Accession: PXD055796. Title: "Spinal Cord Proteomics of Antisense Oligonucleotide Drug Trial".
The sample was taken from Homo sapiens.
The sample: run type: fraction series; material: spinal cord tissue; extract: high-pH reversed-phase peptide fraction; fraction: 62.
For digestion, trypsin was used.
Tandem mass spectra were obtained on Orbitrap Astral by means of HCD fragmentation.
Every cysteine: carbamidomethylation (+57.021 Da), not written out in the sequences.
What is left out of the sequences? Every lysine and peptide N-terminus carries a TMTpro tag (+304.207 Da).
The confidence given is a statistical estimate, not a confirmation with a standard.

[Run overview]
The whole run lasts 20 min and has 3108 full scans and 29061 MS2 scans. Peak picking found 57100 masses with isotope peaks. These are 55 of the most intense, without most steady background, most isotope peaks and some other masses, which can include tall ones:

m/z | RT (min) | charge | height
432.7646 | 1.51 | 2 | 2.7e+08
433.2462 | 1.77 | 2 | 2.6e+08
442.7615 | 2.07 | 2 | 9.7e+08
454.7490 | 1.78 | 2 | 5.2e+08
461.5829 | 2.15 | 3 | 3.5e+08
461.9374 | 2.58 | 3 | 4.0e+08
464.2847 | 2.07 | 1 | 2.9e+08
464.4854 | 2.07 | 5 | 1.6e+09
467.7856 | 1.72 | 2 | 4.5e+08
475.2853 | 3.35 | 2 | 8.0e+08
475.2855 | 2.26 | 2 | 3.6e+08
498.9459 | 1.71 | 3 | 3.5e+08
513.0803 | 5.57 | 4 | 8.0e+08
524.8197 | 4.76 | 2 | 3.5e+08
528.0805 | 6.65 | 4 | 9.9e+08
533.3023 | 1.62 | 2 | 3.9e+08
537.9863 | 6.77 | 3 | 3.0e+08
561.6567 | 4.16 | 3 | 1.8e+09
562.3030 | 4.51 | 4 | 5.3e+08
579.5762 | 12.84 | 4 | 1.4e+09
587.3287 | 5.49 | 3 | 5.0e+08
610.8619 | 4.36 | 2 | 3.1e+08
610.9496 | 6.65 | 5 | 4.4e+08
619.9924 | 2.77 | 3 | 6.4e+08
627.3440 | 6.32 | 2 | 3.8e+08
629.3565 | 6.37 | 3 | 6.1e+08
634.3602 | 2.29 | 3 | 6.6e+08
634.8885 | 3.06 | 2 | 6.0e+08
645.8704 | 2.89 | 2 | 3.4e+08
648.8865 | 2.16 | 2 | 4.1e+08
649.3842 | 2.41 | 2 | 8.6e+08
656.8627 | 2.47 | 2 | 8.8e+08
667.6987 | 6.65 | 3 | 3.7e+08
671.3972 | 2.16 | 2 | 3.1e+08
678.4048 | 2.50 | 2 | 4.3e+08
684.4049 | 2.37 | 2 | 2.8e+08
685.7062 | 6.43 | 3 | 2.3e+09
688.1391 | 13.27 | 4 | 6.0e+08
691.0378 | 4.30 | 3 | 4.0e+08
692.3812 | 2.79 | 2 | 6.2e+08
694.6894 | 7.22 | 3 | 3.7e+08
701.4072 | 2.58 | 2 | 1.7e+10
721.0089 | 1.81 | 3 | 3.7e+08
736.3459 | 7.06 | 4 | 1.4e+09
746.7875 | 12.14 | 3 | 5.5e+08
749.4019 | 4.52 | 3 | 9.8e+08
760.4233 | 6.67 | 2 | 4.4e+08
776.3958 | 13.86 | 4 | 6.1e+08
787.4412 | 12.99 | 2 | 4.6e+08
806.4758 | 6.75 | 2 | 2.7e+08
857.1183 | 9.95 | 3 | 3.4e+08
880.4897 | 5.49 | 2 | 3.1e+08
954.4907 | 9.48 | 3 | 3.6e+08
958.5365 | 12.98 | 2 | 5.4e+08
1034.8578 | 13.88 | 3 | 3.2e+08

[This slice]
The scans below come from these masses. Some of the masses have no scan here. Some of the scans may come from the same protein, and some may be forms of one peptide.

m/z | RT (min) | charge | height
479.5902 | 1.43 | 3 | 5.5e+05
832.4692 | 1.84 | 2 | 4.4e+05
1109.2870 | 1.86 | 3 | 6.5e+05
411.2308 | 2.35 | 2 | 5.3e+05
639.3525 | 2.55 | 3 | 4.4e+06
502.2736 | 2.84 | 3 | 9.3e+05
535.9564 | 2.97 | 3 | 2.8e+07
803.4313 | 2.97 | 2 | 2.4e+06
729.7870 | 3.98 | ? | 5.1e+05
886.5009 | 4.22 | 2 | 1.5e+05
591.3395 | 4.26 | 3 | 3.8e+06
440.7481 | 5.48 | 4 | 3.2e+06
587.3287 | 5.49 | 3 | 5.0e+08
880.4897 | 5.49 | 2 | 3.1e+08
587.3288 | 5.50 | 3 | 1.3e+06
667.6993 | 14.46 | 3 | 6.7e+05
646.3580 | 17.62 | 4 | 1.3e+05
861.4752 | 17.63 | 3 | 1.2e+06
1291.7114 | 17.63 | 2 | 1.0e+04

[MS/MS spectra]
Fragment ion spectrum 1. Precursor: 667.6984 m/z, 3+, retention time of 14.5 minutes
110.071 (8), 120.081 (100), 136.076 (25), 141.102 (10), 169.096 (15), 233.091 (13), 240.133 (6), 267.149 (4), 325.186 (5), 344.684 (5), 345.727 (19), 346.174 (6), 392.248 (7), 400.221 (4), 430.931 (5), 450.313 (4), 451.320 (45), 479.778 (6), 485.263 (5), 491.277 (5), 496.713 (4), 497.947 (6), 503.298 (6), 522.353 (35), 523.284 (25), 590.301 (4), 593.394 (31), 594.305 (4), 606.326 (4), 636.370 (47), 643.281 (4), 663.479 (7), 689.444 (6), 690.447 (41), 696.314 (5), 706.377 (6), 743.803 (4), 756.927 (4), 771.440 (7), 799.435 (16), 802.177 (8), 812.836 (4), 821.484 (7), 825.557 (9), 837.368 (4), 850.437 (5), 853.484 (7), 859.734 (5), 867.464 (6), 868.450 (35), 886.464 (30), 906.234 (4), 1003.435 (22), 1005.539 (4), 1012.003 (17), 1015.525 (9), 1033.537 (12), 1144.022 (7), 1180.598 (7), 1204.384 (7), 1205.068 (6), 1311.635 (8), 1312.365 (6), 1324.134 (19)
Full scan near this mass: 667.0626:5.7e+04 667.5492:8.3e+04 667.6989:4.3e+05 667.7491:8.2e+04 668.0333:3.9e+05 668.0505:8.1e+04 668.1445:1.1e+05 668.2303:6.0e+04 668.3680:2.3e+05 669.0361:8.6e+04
Candidate peptides:
  SMLYSFFMPAAK | 0.99
From: Ubiquitin-like modifier-activating enzyme 1 (UBA1, P22314)
Marked peaks:
| m/z | ion |
|---|---|
| 120.08 | imm F |
| 136.08 | imm Y |
| 141.10 | int PA-CO |
| 169.10 | int PA |
| 240.13 | int PAA |
| 345.73 | y4++ |
| 392.25 | b1 |
| 451.32 | y1 |
| 522.35 | y2 |
| 523.28 | b2 |
| 593.39 | y3 |
| 636.37 | b3 |
| 690.45 | y4 |
| 771.44 | a4 |
| 799.44 | b4 |
| 821.48 | y5 |
| 868.45 | b5-H2O |
| 886.46 | b5 |
| 1005.54 | a6 |
| 1015.53 | b6-H2O |
| 1033.54 | b6 |
| 1180.60 | b7 |
| 1311.64 | b8 |

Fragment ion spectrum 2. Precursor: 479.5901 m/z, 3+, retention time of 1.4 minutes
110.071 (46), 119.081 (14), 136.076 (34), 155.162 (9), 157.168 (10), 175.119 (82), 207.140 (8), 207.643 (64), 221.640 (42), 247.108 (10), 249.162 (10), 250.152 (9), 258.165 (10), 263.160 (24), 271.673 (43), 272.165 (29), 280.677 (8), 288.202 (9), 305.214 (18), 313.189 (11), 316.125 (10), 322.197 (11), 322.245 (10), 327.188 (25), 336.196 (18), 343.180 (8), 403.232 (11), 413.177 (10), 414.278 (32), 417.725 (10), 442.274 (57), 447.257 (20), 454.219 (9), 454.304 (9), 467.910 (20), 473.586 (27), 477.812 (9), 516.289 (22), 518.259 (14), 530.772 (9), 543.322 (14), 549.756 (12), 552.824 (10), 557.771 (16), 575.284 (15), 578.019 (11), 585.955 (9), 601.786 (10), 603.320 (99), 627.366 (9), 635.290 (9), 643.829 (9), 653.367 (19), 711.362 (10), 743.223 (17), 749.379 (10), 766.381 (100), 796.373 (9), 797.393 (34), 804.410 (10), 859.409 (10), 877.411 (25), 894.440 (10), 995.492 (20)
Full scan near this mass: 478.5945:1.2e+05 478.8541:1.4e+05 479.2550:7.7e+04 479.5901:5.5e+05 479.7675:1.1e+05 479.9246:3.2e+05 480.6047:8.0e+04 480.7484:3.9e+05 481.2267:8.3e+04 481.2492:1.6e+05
Candidate peptides:
  HTQYSNNIR | 0.99
From: Ubiquitin-like modifier-activating enzyme 1 (UBA1, P22314)
Marked peaks:
| m/z | ion |
|---|---|
| 110.07 | imm H |
| 136.08 | imm Y |
| 175.12 | y1 |
| 221.64 | b1++ |
| 263.16 | b2-H2O++ |
| 272.17 | b2++ |
| 288.20 | y2 |
| 305.21 | tag ion |
| 316.13 | int SNN |
| 327.19 | b3-H2O++ |
| 336.20 | b3++ |
| 414.28 | a1 |
| 417.73 | b4++ |
| 442.27 | b1 |
| 473.59 | p-H2O+++ |
| 516.29 | y4 |
| 518.26 | b6++ |
| 543.32 | b2 |
| 575.28 | b7++ |
| 603.32 | y5 |
| 653.37 | b3-H2O |
| 766.38 | y6 |
| 877.41 | y7-NH3 |
| 894.44 | y7 |
| 995.49 | y8 |

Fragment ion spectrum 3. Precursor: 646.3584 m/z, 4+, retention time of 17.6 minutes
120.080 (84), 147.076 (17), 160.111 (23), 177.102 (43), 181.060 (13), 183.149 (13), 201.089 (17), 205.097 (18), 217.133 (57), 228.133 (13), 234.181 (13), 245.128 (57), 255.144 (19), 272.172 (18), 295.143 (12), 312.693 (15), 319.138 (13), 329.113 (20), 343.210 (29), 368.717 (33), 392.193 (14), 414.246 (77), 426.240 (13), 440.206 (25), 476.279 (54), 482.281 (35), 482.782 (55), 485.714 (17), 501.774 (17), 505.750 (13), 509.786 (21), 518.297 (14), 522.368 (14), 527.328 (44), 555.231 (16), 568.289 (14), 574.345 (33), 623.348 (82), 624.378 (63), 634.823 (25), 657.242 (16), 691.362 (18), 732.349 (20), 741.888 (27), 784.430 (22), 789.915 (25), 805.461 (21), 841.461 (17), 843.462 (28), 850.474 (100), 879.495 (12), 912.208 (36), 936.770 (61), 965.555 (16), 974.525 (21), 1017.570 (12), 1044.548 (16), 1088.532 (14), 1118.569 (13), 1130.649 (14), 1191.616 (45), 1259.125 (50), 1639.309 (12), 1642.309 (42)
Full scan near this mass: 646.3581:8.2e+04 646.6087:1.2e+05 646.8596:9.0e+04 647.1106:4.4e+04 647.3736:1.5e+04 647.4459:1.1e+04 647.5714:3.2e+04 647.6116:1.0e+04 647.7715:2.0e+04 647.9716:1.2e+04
Candidate peptides:
  NGFLNLALPFFGFSEPLAAPR | 0.99
From: Ubiquitin-like modifier-activating enzyme 1 (UBA1, P22314)
Marked peaks:
| m/z | ion |
|---|---|
| 120.08 | imm F |
| 255.14 | y2-NH3 |
| 272.17 | y2 |
| 312.69 | y6++ |
| 343.21 | y3 |
| 414.25 | y4 |
| 476.28 | b2 |
| 527.33 | y5 |
| 623.35 | b3 |
| 624.38 | y6 |
| 850.47 | b5 |
| 1017.57 | b7-NH3 |
| 1044.55 | y10 |
| 1130.65 | b8-NH3 |
| 1191.62 | y11 |

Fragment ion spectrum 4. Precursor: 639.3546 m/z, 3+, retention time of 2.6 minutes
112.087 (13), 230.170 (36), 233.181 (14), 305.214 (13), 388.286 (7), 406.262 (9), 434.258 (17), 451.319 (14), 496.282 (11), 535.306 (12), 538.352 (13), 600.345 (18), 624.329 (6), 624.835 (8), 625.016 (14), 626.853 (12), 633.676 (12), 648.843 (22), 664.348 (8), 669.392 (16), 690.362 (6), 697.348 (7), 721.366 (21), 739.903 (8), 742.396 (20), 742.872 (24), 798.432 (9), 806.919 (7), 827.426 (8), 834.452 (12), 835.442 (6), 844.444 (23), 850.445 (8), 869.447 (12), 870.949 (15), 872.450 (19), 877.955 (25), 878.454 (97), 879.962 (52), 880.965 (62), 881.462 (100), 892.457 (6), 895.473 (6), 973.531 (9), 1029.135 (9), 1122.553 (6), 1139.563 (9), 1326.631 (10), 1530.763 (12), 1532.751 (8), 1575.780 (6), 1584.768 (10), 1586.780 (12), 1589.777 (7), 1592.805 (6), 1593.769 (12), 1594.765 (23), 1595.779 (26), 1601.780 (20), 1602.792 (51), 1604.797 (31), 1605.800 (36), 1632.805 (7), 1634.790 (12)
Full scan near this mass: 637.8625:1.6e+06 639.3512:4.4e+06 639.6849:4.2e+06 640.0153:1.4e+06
Candidate peptides:
  ETEGLRQEMSK | 0.90
From: Apolipoprotein A-I (APOA1, P02647)
Marked peaks:
| m/z | ion |
|---|---|
| 112.09 | imm R-NH3 |
| 305.21 | tag ion |
| 406.26 | a1 |
| 434.26 | b1 |
| 451.32 | y1 |
| 535.31 | b2 |
| 538.35 | y2 |
| 624.33 | b8++ |
| 624.84 | b8++ isotope |
| 626.85 | y8++ |
| 633.68 | p-NH3+++ |
| 664.35 | b3 |
| 669.39 | y3 |
| 721.37 | b4 |
| 798.43 | y4 |
| 834.45 | b5 |
| 973.53 | b6-NH3 |

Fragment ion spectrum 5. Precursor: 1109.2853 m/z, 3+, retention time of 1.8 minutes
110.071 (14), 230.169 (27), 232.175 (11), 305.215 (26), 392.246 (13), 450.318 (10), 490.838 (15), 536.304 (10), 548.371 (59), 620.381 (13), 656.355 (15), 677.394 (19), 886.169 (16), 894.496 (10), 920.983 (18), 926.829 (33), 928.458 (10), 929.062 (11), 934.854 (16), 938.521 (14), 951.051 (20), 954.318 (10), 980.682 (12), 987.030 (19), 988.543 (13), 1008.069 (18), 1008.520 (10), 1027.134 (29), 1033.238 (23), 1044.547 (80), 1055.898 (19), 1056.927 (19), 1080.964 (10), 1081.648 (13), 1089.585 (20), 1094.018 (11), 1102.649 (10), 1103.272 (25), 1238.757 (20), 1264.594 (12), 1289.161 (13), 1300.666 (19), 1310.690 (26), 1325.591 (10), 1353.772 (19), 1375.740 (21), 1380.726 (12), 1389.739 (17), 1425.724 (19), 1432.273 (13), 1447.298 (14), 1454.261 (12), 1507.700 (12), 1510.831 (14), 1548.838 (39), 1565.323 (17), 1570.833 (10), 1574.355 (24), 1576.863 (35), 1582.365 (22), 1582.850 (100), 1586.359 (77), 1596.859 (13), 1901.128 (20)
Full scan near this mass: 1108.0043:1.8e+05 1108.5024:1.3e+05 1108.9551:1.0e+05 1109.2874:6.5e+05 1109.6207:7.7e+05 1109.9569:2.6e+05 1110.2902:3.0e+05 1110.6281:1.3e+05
Candidate peptides:
  GEKEEEDKDDEEKPK | 0.90
From: Heat shock protein HSP 90-beta (HSP90AB1, P08238) (or a close relative)
Marked peaks:
| m/z | ion |
|---|---|
| 305.22 | tag ion |
| 490.84 | y3++ |
| 548.37 | y2 |
| 677.39 | y6++ |
| 951.05 | y8++ |
| 980.68 | y3 |
| 987.03 | b9++ |
| 1044.55 | b10++ |
| 1103.27 | p-H2O+++ |
| 1238.76 | y5 |
| 1310.69 | b6 |
| 1353.77 | y6 |
| 1380.73 | b13-H2O++ |
| 1389.74 | b13++ |
| 1425.72 | b7 |
| 1901.13 | y8 |

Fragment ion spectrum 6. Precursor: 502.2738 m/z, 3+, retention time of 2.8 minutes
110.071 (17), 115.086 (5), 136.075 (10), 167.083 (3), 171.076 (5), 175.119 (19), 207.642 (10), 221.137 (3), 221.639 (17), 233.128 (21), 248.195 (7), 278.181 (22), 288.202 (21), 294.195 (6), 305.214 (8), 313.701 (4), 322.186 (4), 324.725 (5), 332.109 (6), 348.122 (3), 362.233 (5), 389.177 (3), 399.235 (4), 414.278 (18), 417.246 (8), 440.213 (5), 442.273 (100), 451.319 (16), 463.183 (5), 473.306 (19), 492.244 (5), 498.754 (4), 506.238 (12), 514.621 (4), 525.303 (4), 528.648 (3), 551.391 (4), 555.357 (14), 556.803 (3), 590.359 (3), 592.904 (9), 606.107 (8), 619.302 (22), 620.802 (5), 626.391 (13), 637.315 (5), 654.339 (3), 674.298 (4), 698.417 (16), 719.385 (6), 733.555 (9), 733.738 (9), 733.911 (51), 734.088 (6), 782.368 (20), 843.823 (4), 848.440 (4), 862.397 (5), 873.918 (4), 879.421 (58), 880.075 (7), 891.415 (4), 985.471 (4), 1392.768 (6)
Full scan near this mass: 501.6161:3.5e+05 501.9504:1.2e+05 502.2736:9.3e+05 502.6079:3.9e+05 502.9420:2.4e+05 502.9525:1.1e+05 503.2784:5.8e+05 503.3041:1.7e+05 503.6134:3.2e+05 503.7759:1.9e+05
Candidate peptides:
  HLAPYSDELR | 0.99
From: Apolipoprotein A-I (APOA1, P02647)
Marked peaks:
| m/z | ion |
|---|---|
| 110.07 | imm H |
| 136.08 | imm Y |
| 175.12 | y1 |
| 221.64 | b1++ |
| 278.18 | b2++ |
| 288.20 | y2 |
| 305.21 | tag ion |
| 313.70 | b3++ |
| 332.11 | int SDE |
| 362.23 | b4++ |
| 399.24 | y3-H2O |
| 414.28 | a1 |
| 417.25 | y3 |
| 440.21 | y7++ |
| 442.27 | b1 |
| 463.18 | int PYSD |
| 555.36 | b2 |
| 619.30 | y5 |
| 626.39 | b3 |
| 782.37 | y6 |
| 862.40 | y7-NH3 |
| 879.42 | y7 |

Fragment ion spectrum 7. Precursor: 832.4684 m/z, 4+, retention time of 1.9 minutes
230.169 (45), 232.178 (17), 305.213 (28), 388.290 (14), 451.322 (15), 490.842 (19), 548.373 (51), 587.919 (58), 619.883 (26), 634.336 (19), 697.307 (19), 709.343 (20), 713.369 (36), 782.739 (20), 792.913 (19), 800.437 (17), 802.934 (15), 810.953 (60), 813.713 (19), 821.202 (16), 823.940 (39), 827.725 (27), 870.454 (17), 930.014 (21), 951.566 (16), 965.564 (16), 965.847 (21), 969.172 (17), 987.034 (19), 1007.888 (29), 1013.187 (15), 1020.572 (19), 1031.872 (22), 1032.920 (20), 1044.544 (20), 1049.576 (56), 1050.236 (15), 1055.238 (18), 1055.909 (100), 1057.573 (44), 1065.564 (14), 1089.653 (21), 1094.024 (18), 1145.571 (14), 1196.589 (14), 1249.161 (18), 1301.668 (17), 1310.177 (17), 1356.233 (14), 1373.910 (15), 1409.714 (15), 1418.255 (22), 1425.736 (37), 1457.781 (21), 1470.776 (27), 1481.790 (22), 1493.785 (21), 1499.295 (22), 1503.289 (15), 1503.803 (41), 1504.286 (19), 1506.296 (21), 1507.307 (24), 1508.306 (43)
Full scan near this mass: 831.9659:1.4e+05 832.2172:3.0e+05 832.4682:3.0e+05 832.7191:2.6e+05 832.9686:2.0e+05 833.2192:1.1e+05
Candidate peptides:
  GEKEEEDKDDEEKPK selected as M+1 | 0.75
From: Heat shock protein HSP 90-beta (HSP90AB1, P08238) (or a close relative), if the peptide is right
Marked peaks:
| m/z | ion |
|---|---|
| 305.21 | tag ion |
| 451.32 | y1 |
| 490.84 | y3++ |
| 548.37 | y2 |
| 619.88 | y5++ |
| 713.37 | b7++ |
| 782.74 | b12+++ |
| 827.73 | p-H2O++++ |
| 987.03 | b9++ |
| 1044.54 | b10++ |
| 1425.74 | b7 |

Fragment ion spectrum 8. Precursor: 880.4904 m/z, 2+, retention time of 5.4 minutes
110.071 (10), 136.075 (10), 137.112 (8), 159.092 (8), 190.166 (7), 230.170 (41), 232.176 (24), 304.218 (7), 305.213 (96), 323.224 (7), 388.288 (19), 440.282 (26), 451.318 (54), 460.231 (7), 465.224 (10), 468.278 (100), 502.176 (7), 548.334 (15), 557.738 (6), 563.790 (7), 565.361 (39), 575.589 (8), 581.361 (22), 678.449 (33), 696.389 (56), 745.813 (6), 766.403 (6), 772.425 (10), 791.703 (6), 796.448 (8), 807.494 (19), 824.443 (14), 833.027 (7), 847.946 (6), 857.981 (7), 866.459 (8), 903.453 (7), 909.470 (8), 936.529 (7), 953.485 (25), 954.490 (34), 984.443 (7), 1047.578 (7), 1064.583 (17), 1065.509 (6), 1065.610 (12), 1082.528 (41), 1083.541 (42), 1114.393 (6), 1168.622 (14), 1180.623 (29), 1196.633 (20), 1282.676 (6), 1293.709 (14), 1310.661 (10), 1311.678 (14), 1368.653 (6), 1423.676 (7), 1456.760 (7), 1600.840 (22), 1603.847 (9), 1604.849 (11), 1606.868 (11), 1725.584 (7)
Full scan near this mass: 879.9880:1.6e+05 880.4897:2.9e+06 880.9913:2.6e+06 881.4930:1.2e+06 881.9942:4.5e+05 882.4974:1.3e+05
Candidate peptides:
  YIDQEELNK | 0.99
From: Heat shock protein HSP 90-beta (HSP90AB1, P08238) (or a close relative)
Marked peaks:
| m/z | ion |
|---|---|
| 136.08 | imm Y |
| 305.21 | tag ion |
| 440.28 | a1 |
| 451.32 | y1 |
| 468.28 | b1 |
| 502.18 | int DQEE |
| 548.33 | y2-NH3 |
| 565.36 | y2 |
| 581.36 | b2 |
| 678.45 | y3 |
| 696.39 | b3 |
| 796.45 | a4 |
| 807.49 | y4 |
| 824.44 | b4 |
| 936.53 | y5 |
| 953.49 | b5 |
| 1064.58 | y6 |
| 1065.51 | b6-NH3 |
| 1082.53 | b6 |

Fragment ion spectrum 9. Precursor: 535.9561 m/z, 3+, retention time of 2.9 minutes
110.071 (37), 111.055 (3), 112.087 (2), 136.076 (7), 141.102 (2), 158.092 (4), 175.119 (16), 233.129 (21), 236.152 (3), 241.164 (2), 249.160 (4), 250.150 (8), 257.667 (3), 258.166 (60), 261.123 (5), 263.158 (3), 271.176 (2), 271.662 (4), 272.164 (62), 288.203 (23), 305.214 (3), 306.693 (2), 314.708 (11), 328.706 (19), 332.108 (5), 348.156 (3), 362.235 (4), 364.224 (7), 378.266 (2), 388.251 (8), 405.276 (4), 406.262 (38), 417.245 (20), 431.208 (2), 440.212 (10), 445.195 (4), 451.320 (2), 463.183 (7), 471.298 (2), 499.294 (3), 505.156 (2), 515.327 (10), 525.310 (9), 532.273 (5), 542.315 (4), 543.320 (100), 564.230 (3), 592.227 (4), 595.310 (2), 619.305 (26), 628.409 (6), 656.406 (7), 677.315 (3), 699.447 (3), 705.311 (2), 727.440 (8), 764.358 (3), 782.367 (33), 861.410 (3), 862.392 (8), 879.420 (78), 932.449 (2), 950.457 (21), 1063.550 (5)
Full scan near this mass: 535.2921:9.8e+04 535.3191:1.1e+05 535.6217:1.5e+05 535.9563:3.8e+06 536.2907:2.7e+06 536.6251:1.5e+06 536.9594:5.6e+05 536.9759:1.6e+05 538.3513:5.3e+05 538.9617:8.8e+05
Relative to scan 6, this peptide measures about 101.05 Da heavier. The peaks in common include scan 6's y1, y2, y3, y5, y6, y7 and y7++. Shifted by that mass, divided by the ion's charge: scan 6's b1 to 543.32 (b2 here), b1++ to 272.16 (b2++ here), b2 to 656.41 (b3 here), b2++ to 328.71 (b3++ here), b3 to 727.44 (b4 here).
Candidate peptides:
  THLAPYSDELR | 0.99
From: Apolipoprotein A-I (APOA1, P02647)
Marked peaks:
| m/z | ion |
|---|---|
| 110.07 | imm H |
| 112.09 | imm R-NH3 |
| 136.08 | imm Y |
| 158.09 | y1-NH3 |
| 175.12 | y1 |
| 233.13 | int PY-CO |
| 261.12 | int PY |
| 263.16 | b2-H2O++ |
| 271.18 | y2-NH3 |
| 272.16 | b2++ |
| 288.20 | y2 |
| 305.21 | tag ion |
| 328.71 | b3++ |
| 332.11 | int SDE |
| 348.16 | int PYS |
| 364.22 | b4++ |
| 378.27 | a1 |
| 406.26 | b1 |
| 417.25 | y3 |
| 431.21 | y7-H2O++ |
| 440.21 | y7++ |
| 445.20 | int SDEL |
| 463.18 | int PYSD |
| 515.33 | a2 |
| 525.31 | b2-H2O |
| 532.27 | y4 |
| 543.32 | b2 |
| 592.23 | int PYSDE |
| 595.31 | b8++ |
| 619.31 | y5 |
| 628.41 | a3 |
| 656.41 | b3 |
| 699.45 | a4 |
| 705.31 | int PYSDEL |
| 727.44 | b4 |
| 764.36 | y6-H2O |
| 782.37 | y6 |
| 861.41 | y7-H2O |
| 862.39 | y7-NH3 |
| 879.42 | y7 |
| 932.45 | y8-H2O |
| 950.46 | y8 |
| 1063.55 | y9 |

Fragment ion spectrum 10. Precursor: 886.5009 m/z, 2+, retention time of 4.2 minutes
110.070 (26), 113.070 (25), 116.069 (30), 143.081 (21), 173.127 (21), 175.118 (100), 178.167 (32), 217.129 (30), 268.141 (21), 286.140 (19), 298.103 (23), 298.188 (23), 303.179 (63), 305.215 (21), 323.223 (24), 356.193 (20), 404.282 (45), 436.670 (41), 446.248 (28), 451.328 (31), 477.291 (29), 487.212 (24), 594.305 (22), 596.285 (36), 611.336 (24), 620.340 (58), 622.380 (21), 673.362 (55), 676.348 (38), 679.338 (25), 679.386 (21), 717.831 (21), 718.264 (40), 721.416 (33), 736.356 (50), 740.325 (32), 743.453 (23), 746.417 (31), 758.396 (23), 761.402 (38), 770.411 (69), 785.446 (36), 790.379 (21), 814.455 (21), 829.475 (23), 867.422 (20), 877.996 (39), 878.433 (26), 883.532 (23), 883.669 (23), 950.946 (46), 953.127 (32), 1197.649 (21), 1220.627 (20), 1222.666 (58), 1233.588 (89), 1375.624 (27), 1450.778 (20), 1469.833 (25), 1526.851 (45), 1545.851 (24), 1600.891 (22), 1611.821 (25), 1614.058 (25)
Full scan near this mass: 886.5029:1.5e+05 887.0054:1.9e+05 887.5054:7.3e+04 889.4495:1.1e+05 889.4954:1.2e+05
Candidate peptides:
  VEPLRAELQEGAR | 0.98
From: Apolipoprotein A-I (APOA1, P02647)
Marked peaks:
| m/z | ion |
|---|---|
| 175.12 | y1 |
| 303.18 | y3 |
| 305.22 | tag ion |
| 404.28 | b1 |
| 477.29 | b6-NH3++ |
| 611.34 | y11-H2O++ |
| 620.34 | y11++ |
| 673.36 | y6 |
| 676.35 | y12-NH3++ |
| 743.45 | b4 |
| 878.00 | p-NH3++ |
| 1222.67 | y11-NH3 |
| 1469.83 | b10 |
| 1526.85 | b11 |

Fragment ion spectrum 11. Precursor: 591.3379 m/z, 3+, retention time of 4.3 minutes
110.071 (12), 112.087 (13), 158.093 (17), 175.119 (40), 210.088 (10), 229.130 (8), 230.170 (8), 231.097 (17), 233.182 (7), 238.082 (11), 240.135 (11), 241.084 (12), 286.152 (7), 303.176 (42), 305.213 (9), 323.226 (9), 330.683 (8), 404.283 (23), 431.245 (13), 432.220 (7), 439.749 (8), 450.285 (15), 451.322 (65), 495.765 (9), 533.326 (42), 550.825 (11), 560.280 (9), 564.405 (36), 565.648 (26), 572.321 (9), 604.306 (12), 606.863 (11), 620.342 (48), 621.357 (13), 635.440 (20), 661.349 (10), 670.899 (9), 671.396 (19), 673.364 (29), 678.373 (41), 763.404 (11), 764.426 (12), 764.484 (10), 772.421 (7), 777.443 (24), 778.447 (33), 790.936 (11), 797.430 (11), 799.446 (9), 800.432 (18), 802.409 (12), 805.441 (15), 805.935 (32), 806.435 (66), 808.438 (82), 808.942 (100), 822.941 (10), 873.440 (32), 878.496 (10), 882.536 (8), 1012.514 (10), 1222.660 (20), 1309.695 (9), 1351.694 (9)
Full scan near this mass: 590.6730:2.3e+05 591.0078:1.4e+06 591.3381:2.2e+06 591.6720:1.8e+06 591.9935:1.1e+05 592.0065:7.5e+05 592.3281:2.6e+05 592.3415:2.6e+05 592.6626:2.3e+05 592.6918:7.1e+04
Same neutral mass as scan 10, in a different charge state and at about the same time. The peaks in common include scan 10's b1, y1, y3, y6 and y11++.
Candidate peptides:
  VEPLRAELQEGAR | 0.99
From: Apolipoprotein A-I (APOA1, P02647)
Marked peaks:
| m/z | ion |
|---|---|
| 112.09 | imm R-NH3 |
| 158.09 | y1-NH3 |
| 175.12 | y1 |
| 229.13 | y2-NH3 |
| 286.15 | y3-NH3 |
| 303.18 | y3 |
| 305.21 | tag ion |
| 404.28 | b1 |
| 432.22 | y4 |
| 450.29 | b5++ |
| 533.33 | b2 |
| 560.28 | y5 |
| 606.86 | b8++ |
| 620.34 | y11++ |
| 670.90 | b9++ |
| 673.36 | y6 |
| 790.94 | b12-NH3++ |
| 799.45 | b12++ |
| 802.41 | y7 |
| 873.44 | y8 |
| 882.54 | b5-NH3 |
| 1012.51 | y9-NH3 |
| 1222.66 | y11-NH3 |
| 1351.69 | y12-NH3 |

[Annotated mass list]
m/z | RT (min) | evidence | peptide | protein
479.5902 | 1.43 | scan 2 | HTQYSNNIR | UBA1
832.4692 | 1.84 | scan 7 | GEKEEEDKDDEEKPK selected as M+1 (uncertain) | HSP90AB1 (or a close relative), if the peptide is right
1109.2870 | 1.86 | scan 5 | GEKEEEDKDDEEKPK | HSP90AB1 (or a close relative)
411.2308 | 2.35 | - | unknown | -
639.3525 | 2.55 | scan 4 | ETEGLRQEMSK | APOA1
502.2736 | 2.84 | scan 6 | HLAPYSDELR | APOA1
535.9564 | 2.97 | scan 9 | THLAPYSDELR | APOA1
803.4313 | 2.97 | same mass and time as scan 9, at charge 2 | THLAPYSDELR | APOA1
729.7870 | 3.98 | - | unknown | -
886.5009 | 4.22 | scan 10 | VEPLRAELQEGAR | APOA1
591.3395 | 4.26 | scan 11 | VEPLRAELQEGAR | APOA1
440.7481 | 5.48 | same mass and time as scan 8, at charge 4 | YIDQEELNK | HSP90AB1 (or a close relative)
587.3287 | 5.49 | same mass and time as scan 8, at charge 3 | YIDQEELNK | HSP90AB1 (or a close relative)
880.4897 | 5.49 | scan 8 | YIDQEELNK | HSP90AB1 (or a close relative)
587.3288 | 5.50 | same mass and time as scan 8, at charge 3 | YIDQEELNK | HSP90AB1 (or a close relative)
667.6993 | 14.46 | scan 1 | SMLYSFFMPAAK | UBA1
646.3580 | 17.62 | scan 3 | NGFLNLALPFFGFSEPLAAPR | UBA1
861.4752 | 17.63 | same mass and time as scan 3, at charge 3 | NGFLNLALPFFGFSEPLAAPR | UBA1
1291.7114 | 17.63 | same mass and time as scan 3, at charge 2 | NGFLNLALPFFGFSEPLAAPR | UBA1

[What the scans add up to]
- Scans 1, 2 and 3: 3 peptides of Ubiquitin-like modifier-activating enzyme 1 (UBA1, P22314). These scans cover residues 715-723, 924-944 and 995-1006 of its 1058 residues.
- Scans 4, 6, 9, 10 and 11: 4 peptides of Apolipoprotein A-I (APOA1, P02647). These scans cover residues 102-112, 143-155 and 185-195 of its 267 residues.
- Scans 5 and 8: 2 peptides of Heat shock protein HSP 90-beta (HSP90AB1, P08238). These scans cover residues 235-249 and 276-284 of its 724 residues. Each could also come from a close relative. Scan 7 may belong here too.